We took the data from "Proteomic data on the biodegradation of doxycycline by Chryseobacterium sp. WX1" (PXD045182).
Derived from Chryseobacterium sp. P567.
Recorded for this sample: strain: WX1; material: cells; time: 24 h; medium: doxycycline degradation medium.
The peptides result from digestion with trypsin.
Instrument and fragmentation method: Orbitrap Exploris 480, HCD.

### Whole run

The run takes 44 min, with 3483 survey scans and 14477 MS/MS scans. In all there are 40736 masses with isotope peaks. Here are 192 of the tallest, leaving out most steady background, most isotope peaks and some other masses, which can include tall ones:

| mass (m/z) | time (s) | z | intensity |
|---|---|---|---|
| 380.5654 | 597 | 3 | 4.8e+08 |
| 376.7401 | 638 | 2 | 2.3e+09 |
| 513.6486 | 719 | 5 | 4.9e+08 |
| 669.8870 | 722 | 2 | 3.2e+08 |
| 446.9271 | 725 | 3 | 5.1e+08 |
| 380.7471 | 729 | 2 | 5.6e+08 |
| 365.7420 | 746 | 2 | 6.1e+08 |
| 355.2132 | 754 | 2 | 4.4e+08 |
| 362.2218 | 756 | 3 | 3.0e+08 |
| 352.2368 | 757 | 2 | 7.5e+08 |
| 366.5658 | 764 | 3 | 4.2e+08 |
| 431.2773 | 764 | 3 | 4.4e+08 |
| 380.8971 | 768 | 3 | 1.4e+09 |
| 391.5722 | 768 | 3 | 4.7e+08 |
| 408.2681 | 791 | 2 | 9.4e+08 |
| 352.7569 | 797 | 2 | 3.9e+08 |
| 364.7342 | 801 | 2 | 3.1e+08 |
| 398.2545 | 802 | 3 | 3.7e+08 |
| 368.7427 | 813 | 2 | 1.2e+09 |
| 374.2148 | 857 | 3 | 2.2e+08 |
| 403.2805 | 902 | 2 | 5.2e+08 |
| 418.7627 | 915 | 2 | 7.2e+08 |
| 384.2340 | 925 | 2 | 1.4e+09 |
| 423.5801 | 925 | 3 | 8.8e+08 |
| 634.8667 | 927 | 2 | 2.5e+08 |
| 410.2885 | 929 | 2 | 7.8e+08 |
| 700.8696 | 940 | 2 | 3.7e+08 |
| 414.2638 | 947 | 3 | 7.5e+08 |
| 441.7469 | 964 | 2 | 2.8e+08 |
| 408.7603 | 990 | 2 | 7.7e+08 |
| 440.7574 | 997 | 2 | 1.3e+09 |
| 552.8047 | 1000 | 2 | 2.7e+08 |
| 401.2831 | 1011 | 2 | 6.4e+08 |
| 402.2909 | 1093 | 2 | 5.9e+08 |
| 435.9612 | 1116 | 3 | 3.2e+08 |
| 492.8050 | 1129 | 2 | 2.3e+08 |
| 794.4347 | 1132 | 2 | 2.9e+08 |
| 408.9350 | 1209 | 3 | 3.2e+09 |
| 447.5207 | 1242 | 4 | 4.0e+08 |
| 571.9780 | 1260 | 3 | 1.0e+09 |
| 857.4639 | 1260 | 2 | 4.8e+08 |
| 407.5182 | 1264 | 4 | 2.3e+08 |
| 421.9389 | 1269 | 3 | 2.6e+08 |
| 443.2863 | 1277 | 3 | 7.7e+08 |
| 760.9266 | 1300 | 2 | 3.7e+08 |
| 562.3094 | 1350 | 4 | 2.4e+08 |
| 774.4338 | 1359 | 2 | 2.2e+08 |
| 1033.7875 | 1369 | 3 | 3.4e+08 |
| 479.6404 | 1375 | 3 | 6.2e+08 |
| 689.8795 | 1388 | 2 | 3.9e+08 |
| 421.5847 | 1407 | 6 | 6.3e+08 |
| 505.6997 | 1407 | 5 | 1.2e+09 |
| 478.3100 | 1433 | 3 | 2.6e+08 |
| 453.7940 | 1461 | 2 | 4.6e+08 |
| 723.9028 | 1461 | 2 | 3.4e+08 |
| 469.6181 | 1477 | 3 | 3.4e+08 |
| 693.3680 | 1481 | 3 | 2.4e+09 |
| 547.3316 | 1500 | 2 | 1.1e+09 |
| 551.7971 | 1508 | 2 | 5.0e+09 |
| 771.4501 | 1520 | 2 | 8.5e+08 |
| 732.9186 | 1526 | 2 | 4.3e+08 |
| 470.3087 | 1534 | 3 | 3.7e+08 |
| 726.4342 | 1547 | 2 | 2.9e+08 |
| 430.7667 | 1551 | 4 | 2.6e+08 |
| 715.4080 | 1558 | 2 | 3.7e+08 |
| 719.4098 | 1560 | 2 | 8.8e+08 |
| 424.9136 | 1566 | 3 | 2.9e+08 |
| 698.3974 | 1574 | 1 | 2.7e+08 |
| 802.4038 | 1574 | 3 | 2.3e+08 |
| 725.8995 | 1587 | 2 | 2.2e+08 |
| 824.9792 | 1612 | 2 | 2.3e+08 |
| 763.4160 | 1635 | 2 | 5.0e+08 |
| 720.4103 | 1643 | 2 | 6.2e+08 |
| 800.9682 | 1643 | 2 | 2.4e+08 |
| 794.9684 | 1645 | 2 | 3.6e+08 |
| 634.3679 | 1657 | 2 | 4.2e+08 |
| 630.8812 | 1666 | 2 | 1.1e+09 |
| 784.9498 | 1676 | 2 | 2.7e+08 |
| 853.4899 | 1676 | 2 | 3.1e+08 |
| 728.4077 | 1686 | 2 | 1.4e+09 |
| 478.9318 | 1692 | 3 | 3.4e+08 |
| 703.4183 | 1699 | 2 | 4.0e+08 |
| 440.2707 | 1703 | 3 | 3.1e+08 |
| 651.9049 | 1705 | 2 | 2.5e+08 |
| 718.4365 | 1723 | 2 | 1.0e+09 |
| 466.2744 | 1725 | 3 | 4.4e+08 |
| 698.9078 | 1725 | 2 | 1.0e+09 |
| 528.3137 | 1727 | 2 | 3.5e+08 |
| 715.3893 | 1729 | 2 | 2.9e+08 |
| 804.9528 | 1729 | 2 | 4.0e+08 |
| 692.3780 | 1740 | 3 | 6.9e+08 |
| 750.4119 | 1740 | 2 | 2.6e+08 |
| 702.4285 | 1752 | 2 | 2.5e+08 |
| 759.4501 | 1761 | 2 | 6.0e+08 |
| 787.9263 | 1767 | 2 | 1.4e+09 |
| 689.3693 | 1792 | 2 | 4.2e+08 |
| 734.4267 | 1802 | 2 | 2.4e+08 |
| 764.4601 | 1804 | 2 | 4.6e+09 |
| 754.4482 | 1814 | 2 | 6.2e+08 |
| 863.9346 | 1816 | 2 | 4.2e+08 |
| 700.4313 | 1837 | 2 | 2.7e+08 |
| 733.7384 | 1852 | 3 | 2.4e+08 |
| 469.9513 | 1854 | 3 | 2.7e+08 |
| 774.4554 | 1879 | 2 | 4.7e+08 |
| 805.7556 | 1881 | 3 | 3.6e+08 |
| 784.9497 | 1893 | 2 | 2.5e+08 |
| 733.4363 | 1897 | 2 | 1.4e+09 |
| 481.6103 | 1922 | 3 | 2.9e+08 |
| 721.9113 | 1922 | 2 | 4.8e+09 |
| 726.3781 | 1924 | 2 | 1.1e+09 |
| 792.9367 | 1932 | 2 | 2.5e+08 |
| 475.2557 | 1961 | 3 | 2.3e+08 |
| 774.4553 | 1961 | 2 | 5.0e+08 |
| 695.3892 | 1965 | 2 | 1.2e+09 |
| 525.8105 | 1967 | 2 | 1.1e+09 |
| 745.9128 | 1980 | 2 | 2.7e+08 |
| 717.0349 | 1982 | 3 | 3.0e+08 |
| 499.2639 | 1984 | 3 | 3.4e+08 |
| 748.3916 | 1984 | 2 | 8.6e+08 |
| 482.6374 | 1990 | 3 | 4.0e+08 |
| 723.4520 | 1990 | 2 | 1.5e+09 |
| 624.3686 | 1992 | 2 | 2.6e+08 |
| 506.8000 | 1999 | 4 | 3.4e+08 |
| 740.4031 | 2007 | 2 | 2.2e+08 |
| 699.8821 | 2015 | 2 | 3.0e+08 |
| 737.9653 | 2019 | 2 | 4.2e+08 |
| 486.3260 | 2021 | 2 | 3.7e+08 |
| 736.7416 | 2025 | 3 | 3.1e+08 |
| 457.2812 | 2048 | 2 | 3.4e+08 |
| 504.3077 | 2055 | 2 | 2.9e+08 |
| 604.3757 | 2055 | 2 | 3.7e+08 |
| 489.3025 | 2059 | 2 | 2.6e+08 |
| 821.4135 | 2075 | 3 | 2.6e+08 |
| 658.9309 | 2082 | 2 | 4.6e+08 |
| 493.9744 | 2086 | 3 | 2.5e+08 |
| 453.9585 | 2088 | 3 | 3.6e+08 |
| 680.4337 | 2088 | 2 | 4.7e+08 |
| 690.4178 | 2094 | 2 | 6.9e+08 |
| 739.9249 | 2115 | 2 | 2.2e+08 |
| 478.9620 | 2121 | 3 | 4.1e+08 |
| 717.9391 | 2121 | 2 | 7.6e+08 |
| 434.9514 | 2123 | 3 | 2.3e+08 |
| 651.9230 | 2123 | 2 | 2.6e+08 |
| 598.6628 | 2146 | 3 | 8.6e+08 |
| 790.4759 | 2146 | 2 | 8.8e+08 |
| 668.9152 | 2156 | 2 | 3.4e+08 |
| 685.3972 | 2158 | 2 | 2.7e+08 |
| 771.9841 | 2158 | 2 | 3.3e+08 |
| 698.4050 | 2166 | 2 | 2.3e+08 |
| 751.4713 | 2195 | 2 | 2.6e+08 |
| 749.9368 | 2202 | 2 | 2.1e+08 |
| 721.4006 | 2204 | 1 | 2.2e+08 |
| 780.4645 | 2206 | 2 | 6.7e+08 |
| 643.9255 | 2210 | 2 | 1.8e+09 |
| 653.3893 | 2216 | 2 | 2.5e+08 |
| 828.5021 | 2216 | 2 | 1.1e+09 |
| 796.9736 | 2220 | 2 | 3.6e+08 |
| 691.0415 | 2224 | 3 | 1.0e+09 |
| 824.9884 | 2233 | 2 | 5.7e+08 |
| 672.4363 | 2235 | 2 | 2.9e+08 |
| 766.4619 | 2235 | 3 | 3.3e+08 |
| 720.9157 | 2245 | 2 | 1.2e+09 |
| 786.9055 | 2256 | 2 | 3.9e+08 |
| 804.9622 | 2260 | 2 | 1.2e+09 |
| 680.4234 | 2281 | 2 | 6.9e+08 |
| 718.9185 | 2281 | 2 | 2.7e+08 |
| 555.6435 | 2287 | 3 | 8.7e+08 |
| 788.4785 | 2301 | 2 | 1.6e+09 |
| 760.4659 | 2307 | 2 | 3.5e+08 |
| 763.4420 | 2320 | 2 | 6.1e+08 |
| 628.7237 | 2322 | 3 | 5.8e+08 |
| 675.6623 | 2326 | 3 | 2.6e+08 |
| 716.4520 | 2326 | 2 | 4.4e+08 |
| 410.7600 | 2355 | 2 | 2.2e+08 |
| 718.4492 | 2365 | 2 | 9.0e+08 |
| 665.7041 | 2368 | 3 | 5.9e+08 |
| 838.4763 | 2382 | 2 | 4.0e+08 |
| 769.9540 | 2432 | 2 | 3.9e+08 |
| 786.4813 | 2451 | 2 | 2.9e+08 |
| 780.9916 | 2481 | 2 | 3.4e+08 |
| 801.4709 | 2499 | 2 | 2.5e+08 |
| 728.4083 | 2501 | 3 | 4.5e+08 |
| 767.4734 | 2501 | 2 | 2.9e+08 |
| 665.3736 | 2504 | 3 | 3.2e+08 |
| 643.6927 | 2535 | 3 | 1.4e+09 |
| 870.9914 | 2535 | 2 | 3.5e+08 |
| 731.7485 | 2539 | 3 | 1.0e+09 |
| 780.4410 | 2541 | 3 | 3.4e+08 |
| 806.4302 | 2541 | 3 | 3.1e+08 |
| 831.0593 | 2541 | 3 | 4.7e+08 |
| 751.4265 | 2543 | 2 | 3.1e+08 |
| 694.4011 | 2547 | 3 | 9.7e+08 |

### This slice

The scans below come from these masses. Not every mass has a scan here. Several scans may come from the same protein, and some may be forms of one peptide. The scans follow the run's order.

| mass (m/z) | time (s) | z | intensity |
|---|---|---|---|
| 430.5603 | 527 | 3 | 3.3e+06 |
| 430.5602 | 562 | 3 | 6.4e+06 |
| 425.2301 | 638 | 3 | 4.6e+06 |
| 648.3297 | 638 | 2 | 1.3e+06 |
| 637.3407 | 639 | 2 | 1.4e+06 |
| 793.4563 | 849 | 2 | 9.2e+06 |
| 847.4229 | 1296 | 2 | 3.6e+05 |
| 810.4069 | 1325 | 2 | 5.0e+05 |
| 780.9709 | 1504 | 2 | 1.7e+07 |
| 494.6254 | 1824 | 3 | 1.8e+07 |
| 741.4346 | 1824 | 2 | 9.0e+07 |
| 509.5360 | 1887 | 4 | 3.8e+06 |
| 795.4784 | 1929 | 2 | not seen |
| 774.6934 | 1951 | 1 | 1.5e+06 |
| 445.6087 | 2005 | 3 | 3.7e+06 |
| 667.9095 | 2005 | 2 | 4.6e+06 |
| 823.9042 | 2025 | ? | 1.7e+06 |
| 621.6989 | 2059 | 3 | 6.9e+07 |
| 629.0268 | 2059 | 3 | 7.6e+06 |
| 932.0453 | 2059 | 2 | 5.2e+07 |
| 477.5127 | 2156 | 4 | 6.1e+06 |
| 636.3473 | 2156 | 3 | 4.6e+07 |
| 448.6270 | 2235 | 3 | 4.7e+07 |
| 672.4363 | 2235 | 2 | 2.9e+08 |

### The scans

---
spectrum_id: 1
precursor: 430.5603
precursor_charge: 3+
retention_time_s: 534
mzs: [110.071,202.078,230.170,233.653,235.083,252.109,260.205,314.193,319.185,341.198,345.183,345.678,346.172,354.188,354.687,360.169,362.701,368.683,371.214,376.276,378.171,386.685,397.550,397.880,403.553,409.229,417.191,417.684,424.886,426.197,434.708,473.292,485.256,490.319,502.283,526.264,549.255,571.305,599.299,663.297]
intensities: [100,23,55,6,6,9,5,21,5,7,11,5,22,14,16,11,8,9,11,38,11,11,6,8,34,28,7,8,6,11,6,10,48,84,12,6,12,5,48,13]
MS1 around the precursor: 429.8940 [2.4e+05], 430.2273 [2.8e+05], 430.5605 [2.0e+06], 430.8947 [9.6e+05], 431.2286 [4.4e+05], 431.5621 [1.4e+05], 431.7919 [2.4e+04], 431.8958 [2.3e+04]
Top hit: [TMT6plex]-GM[Oxidation]DNHNK[TMT6plex]
Estimated probability: 99%
Ions assigned: y1 376.276, y2 490.319, y3²⁺ 314.193, y4²⁺ 371.214, b3 549.255, b4 663.297, y2-NH3 473.292, y4-NH3²⁺ 362.701, b3-CH4SO 485.256, b4-CH4SO 599.299, precursor-CH4SO³⁺ 409.229, precursor-NH3³⁺ 424.886, internal NH 252.109, Imm-H 110.071, intact tag 230.170

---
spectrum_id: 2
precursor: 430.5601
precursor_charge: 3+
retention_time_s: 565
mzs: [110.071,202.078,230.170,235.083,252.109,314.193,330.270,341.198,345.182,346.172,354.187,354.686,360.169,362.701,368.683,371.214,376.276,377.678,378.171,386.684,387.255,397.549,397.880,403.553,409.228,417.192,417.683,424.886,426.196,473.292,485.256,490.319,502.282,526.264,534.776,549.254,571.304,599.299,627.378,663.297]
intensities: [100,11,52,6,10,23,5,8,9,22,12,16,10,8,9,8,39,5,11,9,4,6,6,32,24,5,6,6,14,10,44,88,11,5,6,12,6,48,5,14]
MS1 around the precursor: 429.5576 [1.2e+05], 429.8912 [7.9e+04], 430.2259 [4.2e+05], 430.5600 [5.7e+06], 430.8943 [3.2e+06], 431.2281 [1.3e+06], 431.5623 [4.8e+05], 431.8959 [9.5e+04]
Same precursor as scan 1. The peaks in common include that scan's b3, b4, y1, y2, y3²⁺ and y4²⁺.
Top hit: [TMT6plex]-GM[Oxidation]DNHNK[TMT6plex]
Estimated probability: 98%
Ions assigned: y1 376.276, y2 490.319, y3 627.378, y3²⁺ 314.193, y4²⁺ 371.214, b3 549.254, b4 663.297, y2-NH3 473.292, y4-NH3²⁺ 362.701, b3-CH4SO 485.256, b4-CH4SO 599.299, precursor-CH4SO³⁺ 409.228, precursor-NH3³⁺ 424.886, internal NH 252.109, Imm-H 110.071, intact tag 230.170

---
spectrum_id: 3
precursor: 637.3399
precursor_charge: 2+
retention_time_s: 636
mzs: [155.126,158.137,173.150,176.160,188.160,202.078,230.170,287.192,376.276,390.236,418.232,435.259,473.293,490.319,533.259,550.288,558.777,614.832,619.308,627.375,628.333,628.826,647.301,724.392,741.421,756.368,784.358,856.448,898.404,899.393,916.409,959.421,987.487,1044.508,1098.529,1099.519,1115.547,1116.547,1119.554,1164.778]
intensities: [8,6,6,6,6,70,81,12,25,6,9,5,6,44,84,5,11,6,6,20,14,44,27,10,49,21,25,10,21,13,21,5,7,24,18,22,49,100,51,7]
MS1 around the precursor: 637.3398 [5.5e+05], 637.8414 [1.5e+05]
Compared with scan 2, the neutral mass is about 15.99 Da lighter. The peaks in common include scan 2's y1, y2 and y3. Shifted by that mass: that scan's b3 to 533.259, b4 to 647.301.
Top hit: [TMT6plex]-GMDNHNK[TMT6plex]
Estimated probability: 99%
Ions assigned: y1 376.276, y2 490.319, y3 627.375, y4 741.421, y5 856.448, y6 987.487, b1 287.192, b2 418.232, b3 533.259, b4 647.301, b5 784.358, b6 898.404, y2-NH3 473.293, y4-NH3 724.392, a2 390.236, a4 619.308, a5 756.368, precursor-H2O²⁺ 628.333, precursor-NH3²⁺ 628.826, intact tag 230.170

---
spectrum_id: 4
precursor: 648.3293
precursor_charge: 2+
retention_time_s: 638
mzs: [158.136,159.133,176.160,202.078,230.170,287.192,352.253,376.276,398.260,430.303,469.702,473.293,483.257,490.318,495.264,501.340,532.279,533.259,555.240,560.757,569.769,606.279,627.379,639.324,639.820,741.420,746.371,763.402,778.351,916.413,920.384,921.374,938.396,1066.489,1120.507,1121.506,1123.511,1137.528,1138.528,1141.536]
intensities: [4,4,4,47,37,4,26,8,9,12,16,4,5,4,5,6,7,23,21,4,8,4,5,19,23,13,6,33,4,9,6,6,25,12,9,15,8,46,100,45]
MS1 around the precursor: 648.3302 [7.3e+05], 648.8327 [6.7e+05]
Relative to scan 3, this peptide measures about 21.98 Da heavier. The peaks in common include scan 3's b1, y1, y2, y3 and y4. Moved by the same mass: that scan's b3 to 555.240, b6 to 920.384.
Top hit: [TMT6plex]-GMDNHNK[TMT6plex] with a sodium ion in place of a proton (+21.982 Da) (unlocalised)
Estimated probability: 75%
Ions assigned: y1 376.276, y2 490.318, y3 627.379, y4 741.420, b1 287.192, b3 555.240, b6 920.384, y2-NH3 473.293, precursor-H2O²⁺ 639.324, precursor-NH3²⁺ 639.820, intact tag 230.170

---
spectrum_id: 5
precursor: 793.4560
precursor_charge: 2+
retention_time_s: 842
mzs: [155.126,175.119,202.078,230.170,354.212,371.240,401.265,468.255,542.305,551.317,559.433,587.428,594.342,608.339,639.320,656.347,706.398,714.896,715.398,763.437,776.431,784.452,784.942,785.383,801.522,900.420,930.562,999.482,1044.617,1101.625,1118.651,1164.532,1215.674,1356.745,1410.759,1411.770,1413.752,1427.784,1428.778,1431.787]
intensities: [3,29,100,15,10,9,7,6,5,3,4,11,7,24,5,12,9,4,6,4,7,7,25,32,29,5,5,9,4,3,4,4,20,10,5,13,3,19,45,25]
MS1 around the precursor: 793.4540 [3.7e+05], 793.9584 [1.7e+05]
Top hit: [TMT6plex]-K[TMT6plex]VDENGNPVR
Estimated probability: 99%
Ions assigned: y1 175.119, y3 371.240, y5 542.305, y6 656.347, y7 785.383, y8 900.420, y9 999.482, b1 587.428, b3 801.522, b4 930.562, b5 1044.617, b6 1101.625, b6²⁺ 551.317, b7 1215.674, b7²⁺ 608.339, b9²⁺ 706.398, y3-NH3 354.212, y4-NH3 468.255, y6-NH3 639.320, a1 559.433, precursor-H2O²⁺ 784.452, precursor-NH3²⁺ 784.942, intact tag 230.170

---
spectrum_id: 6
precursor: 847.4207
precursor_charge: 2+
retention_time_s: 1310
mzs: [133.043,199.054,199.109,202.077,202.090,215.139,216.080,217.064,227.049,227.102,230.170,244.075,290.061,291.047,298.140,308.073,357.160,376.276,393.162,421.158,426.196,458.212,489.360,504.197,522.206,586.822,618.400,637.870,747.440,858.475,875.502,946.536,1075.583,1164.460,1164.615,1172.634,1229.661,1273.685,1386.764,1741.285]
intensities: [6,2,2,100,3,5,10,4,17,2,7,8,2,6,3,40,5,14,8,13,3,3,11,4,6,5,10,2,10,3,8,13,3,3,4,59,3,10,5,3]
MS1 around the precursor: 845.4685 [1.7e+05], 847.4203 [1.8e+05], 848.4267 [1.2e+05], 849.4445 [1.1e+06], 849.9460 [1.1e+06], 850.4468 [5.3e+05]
Top hit: C[Carbamidomethyl]M[Oxidation]ITPEAQEEIK[TMT6plex]
Estimated probability: 99%
Ions assigned: y1 376.276, y2 489.360, y3 618.400, y4 747.440, y5 875.502, y6 946.536, y7 1075.583, y8 1172.634, y8²⁺ 586.822, y9 1273.685, y10 1386.764, b2 308.073, b3 421.158, b4 522.206, y5-NH3 858.475, b2-CH4SO 244.075, b2-H2O 290.061, b3-CH4SO 357.160, b4-H2O 504.197, a1 133.043, a3 393.162, internal TP 199.109, internal IT 215.139, internal PE 227.102, internal PEA 298.140, internal PEAQ 426.196, intact tag 230.170

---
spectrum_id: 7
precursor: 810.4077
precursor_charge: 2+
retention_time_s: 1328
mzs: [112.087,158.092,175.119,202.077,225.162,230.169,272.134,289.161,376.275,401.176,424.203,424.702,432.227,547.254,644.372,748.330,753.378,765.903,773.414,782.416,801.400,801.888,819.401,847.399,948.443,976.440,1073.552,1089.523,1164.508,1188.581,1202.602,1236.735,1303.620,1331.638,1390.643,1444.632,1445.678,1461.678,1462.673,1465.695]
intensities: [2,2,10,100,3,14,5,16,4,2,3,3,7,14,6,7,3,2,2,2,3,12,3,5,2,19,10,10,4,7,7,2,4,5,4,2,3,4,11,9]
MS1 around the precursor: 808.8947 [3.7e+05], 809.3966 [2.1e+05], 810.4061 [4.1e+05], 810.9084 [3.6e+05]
Top hit: [TMT6plex]-SDDSNVEIIENR
Estimated probability: 99%
Ions assigned: y1 175.119, y2 289.161, y5 644.372, y6 773.414, y9 1073.552, y10 1188.581, y11 1303.620, b2 432.227, b3 547.254, b5 748.330, b6 847.399, b7 976.440, b8 1089.523, b9 1202.602, b10 1331.638, b11 1445.678, y1-NH3 158.092, y2-NH3 272.134, y3-NH3 401.176, a6 819.401, a7 948.443, precursor-H2O²⁺ 801.400, precursor-NH3²⁺ 801.888, Imm-R-NH3 112.087, intact tag 230.169

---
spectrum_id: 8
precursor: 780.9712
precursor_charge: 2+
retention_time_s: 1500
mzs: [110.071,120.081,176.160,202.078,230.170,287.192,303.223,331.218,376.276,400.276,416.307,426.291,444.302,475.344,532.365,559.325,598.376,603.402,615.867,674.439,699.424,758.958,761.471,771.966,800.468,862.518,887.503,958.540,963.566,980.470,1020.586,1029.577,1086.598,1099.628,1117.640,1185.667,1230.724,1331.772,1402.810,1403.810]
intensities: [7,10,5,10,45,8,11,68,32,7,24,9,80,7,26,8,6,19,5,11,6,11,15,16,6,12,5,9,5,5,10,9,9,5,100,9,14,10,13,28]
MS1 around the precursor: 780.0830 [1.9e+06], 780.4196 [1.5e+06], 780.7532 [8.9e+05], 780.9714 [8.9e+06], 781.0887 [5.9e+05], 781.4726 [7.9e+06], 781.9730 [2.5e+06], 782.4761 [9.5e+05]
Top hit: [TMT6plex]-TLPGTTSAAGVK[TMT6plex]
Estimated probability: 99%
Ions assigned: y1 376.276, y2 475.344, y3 532.365, y4 603.402, y5 674.439, y6 761.471, y7 862.518, y8 963.566, y9 1020.586, y10 1117.640, y10²⁺ 559.325, y11 1230.724, y11²⁺ 615.867, b1 331.218, b2 444.302, b4 598.376, b5 699.424, b6 800.468, b7 887.503, b8 958.540, b9 1029.577, b10 1086.598, b11 1185.667, y10-H2O 1099.628, b2-H2O 426.291, a1 303.223, a2 416.307, precursor-H2O²⁺ 771.966, intact tag 230.170

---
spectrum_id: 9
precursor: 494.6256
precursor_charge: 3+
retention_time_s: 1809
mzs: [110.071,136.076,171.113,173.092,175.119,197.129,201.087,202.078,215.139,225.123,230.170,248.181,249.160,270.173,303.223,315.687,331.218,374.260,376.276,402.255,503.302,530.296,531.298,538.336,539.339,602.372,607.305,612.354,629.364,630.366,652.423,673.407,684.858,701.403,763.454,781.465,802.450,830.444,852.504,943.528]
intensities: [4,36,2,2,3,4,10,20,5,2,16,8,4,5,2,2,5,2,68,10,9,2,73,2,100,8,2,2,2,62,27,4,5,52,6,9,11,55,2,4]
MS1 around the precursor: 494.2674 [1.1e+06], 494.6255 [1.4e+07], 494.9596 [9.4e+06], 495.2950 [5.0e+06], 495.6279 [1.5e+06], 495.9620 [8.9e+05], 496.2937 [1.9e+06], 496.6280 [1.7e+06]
Top hit: [TMT6plex]-TAEVAELYK[TMT6plex]
Estimated probability: 99%
Ions assigned: y1 376.276, y2 539.339, y2²⁺ 270.173, y3 652.423, y4 781.465, y5 852.504, b1 331.218, b2 402.255, b3 531.298, b4 630.366, b5 701.403, b6 830.444, b7 943.528, y4-H2O 763.454, b4-H2O 612.354, a1 303.223, a2 374.260, a3 503.302, a4 602.372, a5 673.407, a6 802.450, internal VA 171.113, internal AE-CO 173.092, internal AE 201.087, Imm-Y 136.076, intact tag 230.170

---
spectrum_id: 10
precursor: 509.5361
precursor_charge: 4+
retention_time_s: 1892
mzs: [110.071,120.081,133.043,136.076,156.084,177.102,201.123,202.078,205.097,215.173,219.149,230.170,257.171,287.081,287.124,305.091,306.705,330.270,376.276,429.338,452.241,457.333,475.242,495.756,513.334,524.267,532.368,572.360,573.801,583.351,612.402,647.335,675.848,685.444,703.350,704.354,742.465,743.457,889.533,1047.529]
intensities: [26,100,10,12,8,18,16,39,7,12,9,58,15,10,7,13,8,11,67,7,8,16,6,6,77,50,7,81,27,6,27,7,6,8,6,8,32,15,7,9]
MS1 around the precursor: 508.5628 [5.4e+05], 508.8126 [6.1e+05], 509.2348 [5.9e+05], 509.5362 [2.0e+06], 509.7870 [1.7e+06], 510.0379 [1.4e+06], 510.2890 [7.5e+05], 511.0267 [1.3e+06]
Top hit: K[TMT6plex]VDLGFVGSC[Carbamidomethyl]MVHK[TMT6plex]
Estimated probability: 99%
Ions assigned: y1 376.276, y2 513.334, y2²⁺ 257.171, y3 612.402, y3²⁺ 306.705, y5²⁺ 452.241, y6²⁺ 495.756, y7 1047.529, y7²⁺ 524.267, y8²⁺ 573.801, y9²⁺ 647.335, y10²⁺ 675.848, b2 457.333, b3 572.360, b4 685.444, b5 742.465, b6 889.533, a1 330.270, a2 429.338, internal GF-CO 177.102, internal GF 205.097, internal GSC[Carbamidomethyl]-H2O 287.081, internal GSC[Carbamidomethyl] 305.091, Imm-H 110.071, Imm-F 120.081, Imm-C(cam) 133.043, intact tag 230.170

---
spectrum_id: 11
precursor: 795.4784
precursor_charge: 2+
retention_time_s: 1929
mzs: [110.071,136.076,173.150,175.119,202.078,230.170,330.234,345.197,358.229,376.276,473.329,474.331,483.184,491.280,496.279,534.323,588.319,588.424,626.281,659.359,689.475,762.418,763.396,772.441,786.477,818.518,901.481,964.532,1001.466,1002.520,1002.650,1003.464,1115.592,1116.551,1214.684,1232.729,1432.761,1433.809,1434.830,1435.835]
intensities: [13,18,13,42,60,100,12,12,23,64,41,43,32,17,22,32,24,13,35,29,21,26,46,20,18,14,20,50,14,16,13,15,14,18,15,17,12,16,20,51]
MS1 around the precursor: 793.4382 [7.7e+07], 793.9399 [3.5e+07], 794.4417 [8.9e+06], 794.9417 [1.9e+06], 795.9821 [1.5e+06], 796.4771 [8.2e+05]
Top hit: [TMT6plex]-QTEALETIVK[TMT6plex]
Estimated probability: 99%
Ions assigned: y1 376.276, y3 588.424, y4 689.475, y5 818.518, y9 1232.729, b1 358.229, b3 588.319, b4 659.359, b5 772.441, b6 901.481, b9 1214.684, a1 330.234, precursor-H2O²⁺ 786.477, intact tag 230.170

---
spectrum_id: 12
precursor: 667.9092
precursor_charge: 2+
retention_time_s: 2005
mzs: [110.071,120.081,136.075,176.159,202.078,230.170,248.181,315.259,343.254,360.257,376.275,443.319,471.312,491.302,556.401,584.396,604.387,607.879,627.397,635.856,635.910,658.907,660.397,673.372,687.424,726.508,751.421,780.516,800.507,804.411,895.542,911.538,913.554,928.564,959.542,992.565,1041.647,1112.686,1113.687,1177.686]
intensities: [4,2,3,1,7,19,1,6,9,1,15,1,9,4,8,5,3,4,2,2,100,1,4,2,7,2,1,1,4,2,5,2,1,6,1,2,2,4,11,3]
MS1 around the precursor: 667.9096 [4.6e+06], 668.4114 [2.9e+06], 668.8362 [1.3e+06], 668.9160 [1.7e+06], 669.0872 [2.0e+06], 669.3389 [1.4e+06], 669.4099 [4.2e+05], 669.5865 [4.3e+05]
Top hit: [TMT6plex]-IQIM[Oxidation]IDK[TMT6plex]
Estimated probability: 99%
Ions assigned: y1 376.275, y2 491.302, y3 604.387, y4 751.421, y6 992.565, b1 343.254, b2 471.312, b3 584.396, b6 959.542, y4-CH4SO 687.424, y5-CH4SO 800.507, y6-CH4SO 928.564, b5-CH4SO 780.516, b6-CH4SO 895.542, a1 315.259, a2 443.319, a3 556.401, precursor-CH4SO²⁺ 635.910, precursor-H2O²⁺ 658.907, intact tag 230.170

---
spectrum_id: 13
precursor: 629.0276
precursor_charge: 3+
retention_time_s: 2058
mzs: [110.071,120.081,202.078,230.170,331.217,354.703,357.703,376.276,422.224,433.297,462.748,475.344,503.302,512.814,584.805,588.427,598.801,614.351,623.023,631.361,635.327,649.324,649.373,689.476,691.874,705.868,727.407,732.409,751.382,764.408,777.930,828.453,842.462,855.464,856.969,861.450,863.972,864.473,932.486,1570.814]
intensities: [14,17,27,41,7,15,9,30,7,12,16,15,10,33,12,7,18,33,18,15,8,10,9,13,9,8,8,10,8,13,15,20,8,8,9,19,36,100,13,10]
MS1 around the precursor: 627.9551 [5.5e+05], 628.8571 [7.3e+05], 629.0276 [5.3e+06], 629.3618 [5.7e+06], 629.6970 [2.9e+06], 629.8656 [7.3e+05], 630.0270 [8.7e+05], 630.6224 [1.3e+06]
Against scan 11, this peptide measures about 295.12 Da heavier. Recurring here: that scan's y1, y3 and y4.
Top hit: [TMT6plex]-TTAQTEALETIVK[TMT6plex] + a sodium ion in place of a proton (+21.982 Da) (site open)
Estimated probability: 90%
Ions assigned: y1 376.276, y2 475.344, y3 588.427, y4 689.476, y7²⁺ 512.814, y11²⁺ 727.407, y12²⁺ 777.930, b1 331.217, b3 503.302, b4 631.361, b5 732.409, b6 861.450, b7 932.486, precursor-H2O³⁺ 623.023, intact tag 230.170

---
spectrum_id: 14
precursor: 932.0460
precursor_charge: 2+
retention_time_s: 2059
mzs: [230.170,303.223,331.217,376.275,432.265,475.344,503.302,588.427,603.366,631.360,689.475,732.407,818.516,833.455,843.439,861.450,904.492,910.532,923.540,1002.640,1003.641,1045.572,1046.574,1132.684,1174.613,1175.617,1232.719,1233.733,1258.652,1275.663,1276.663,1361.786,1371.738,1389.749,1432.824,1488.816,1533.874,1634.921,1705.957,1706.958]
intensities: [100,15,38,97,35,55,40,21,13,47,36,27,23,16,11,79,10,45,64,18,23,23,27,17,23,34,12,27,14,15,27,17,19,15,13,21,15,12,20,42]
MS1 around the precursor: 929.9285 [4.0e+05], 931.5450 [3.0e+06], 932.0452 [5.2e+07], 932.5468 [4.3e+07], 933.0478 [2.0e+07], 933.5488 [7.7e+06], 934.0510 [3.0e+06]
Against scan 13, this peptide measures about 21.98 Da lighter. The peaks in common include scan 13's b3, b4, b5, b6, y1, y2, y3 and y4.
Top hit: [TMT6plex]-TTAQTEALETIVK[TMT6plex]
Estimated probability: 99%
Ions assigned: y1 376.275, y2 475.344, y3 588.427, y4 689.475, y5 818.516, y7 1002.640, y9 1232.719, b1 331.217, b2 432.265, b3 503.302, b4 631.360, b5 732.407, b6 861.450, b8 1045.572, b9 1174.613, b10 1275.663, b6-H2O 843.439, a1 303.223, a4 603.366, a6 833.455, precursor-NH3²⁺ 923.540, intact tag 230.170, b8 13C 1046.574

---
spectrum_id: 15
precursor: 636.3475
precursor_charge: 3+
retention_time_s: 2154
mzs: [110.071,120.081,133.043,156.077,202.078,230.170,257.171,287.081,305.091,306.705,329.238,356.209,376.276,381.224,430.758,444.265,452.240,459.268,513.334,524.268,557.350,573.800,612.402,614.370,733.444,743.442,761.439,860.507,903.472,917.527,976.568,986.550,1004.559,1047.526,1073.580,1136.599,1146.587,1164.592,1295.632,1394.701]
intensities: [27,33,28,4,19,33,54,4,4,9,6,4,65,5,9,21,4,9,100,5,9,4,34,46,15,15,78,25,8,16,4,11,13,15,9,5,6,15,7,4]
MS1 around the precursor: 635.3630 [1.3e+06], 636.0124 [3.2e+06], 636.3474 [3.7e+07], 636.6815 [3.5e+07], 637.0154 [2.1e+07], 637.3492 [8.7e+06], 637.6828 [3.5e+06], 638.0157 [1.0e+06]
Against scan 10, this peptide measures about 128.09 Da lighter. Shared peaks include that scan's y2, y2²⁺, y3, y3²⁺, y5²⁺, y7, y7²⁺ and y8²⁺. Shifted by that mass: scan 10's b2 to 329.238 (b1 here), b3 to 444.265 (b2 here), b4 to 557.350 (b3 here), b5 to 614.370 (b4 here), b6 to 761.439 (b5 here).
Top hit: [TMT6plex]-VDLGFVGSC[Carbamidomethyl]MVHK[TMT6plex]
Estimated probability: 99%
Ions assigned: y1 376.276, y2 513.334, y2²⁺ 257.171, y3 612.402, y3²⁺ 306.705, y4 743.442, y5 903.472, y5²⁺ 452.240, y7 1047.526, y7²⁺ 524.268, y8 1146.587, y8²⁺ 573.800, b1 329.238, b2 444.265, b3 557.350, b4 614.370, b5 761.439, b6 860.507, b7 917.527, b8 1004.559, b9 1164.592, b10 1295.632, b11 1394.701, b8-H2O 986.550, a5 733.444, a8 976.568, a9 1136.599, internal GSC[Carbamidomethyl]-H2O 287.081, internal GSC[Carbamidomethyl] 305.091, Imm-H 110.071, Imm-F 120.081, Imm-C(cam) 133.043, intact tag 230.170

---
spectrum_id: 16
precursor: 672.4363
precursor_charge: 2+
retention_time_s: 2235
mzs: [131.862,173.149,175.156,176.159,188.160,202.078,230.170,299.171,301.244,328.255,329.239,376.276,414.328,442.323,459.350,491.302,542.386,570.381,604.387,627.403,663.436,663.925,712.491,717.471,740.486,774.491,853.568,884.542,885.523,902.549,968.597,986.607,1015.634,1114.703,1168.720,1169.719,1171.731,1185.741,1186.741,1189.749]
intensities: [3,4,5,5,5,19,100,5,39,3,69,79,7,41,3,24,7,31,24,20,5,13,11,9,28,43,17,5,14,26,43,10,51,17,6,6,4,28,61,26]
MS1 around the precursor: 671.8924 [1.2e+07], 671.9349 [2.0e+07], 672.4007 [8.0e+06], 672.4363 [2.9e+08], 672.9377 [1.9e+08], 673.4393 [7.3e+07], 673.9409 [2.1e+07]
Top hit: [TMT6plex]-VLQGLIDK[TMT6plex]
Estimated probability: 99%
Ions assigned: y1 376.276, y2 491.302, y3 604.387, y4 717.471, y5 774.491, y6 902.549, y7 1015.634, b1 329.239, b2 442.323, b3 570.381, b4 627.403, b5 740.486, b6 853.568, b7 968.597, y6-H2O 884.542, y6-NH3 885.523, a1 301.244, a2 414.328, a3 542.386, a5 712.491, precursor-H2O²⁺ 663.436, precursor-NH3²⁺ 663.925, internal LQG 299.171, intact tag 230.170

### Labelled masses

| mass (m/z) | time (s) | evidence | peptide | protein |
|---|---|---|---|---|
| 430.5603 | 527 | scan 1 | [TMT6plex]-GM[Oxidation]DNHNK[TMT6plex] | Bifunctional aconitate hydratase 2/2-methylisocitrate dehydratase (A0A411DP37) |
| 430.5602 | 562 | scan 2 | [TMT6plex]-GM[Oxidation]DNHNK[TMT6plex] | Bifunctional aconitate hydratase 2/2-methylisocitrate dehydratase (A0A411DP37) |
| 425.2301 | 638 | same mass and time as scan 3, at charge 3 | [TMT6plex]-GMDNHNK[TMT6plex] | Bifunctional aconitate hydratase 2/2-methylisocitrate dehydratase (A0A411DP37) |
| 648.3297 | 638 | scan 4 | [TMT6plex]-GMDNHNK[TMT6plex] plus a sodium ion in place of a proton (+21.982 Da), site not determined (uncertain) | Bifunctional aconitate hydratase 2/2-methylisocitrate dehydratase (A0A411DP37), if the peptide is right |
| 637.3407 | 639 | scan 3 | [TMT6plex]-GMDNHNK[TMT6plex] | Bifunctional aconitate hydratase 2/2-methylisocitrate dehydratase (A0A411DP37) |
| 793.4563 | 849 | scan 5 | [TMT6plex]-K[TMT6plex]VDENGNPVR | Bifunctional aconitate hydratase 2/2-methylisocitrate dehydratase (A0A411DP37) |
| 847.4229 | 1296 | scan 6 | C[Carbamidomethyl]M[Oxidation]ITPEAQEEIK[TMT6plex] | Bifunctional aconitate hydratase 2/2-methylisocitrate dehydratase (A0A411DP37) |
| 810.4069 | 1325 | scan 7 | [TMT6plex]-SDDSNVEIIENR | adk |
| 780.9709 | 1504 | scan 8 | [TMT6plex]-TLPGTTSAAGVK[TMT6plex] | Bifunctional aconitate hydratase 2/2-methylisocitrate dehydratase (A0A411DP37) |
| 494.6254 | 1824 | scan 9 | [TMT6plex]-TAEVAELYK[TMT6plex] | adk |
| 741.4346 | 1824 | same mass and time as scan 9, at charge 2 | [TMT6plex]-TAEVAELYK[TMT6plex] | adk |
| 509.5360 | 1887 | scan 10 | K[TMT6plex]VDLGFVGSC[Carbamidomethyl]MVHK[TMT6plex] | Bifunctional aconitate hydratase 2/2-methylisocitrate dehydratase (A0A411DP37) |
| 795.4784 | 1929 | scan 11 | [TMT6plex]-QTEALETIVK[TMT6plex] | adk |
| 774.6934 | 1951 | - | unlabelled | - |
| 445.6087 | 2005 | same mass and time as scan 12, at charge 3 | [TMT6plex]-IQIM[Oxidation]IDK[TMT6plex] | Bifunctional aconitate hydratase 2/2-methylisocitrate dehydratase (A0A411DP37) |
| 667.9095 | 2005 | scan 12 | [TMT6plex]-IQIM[Oxidation]IDK[TMT6plex] | Bifunctional aconitate hydratase 2/2-methylisocitrate dehydratase (A0A411DP37) |
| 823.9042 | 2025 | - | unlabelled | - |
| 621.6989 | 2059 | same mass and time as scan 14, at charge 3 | [TMT6plex]-TTAQTEALETIVK[TMT6plex] | adk |
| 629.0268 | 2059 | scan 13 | [TMT6plex]-TTAQTEALETIVK[TMT6plex] and a sodium ion in place of a proton (+21.982 Da), position not fixed by the fragments | adk |
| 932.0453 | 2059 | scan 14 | [TMT6plex]-TTAQTEALETIVK[TMT6plex] | adk |
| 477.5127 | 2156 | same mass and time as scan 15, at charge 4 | [TMT6plex]-VDLGFVGSC[Carbamidomethyl]MVHK[TMT6plex] | Bifunctional aconitate hydratase 2/2-methylisocitrate dehydratase (A0A411DP37) |
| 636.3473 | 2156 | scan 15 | [TMT6plex]-VDLGFVGSC[Carbamidomethyl]MVHK[TMT6plex] | Bifunctional aconitate hydratase 2/2-methylisocitrate dehydratase (A0A411DP37) |
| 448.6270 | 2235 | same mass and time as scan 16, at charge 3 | [TMT6plex]-VLQGLIDK[TMT6plex] | Bifunctional aconitate hydratase 2/2-methylisocitrate dehydratase (A0A411DP37) |
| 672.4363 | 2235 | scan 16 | [TMT6plex]-VLQGLIDK[TMT6plex] | Bifunctional aconitate hydratase 2/2-methylisocitrate dehydratase (A0A411DP37) |

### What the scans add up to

- Scans 1, 2, 3, 5, 6, 8, 10, 12, 15 and 16: 8 peptides of Bifunctional aconitate hydratase 2/2-methylisocitrate dehydratase (EU348_13130, A0A411DP37, Chryseobacterium indologenes). These scans cover residues 56-67, 207-218, 302-311, 656-677 and 747-760 of its 927 residues. Scan 4 may belong here too.
- Scans 7, 9, 11, 13 and 14: 4 peptides of Adenylate kinase (adk, A0A411DQV6, Chryseobacterium indologenes). These scans cover residues 90-102, 136-147 and 155-163 of its 192 residues.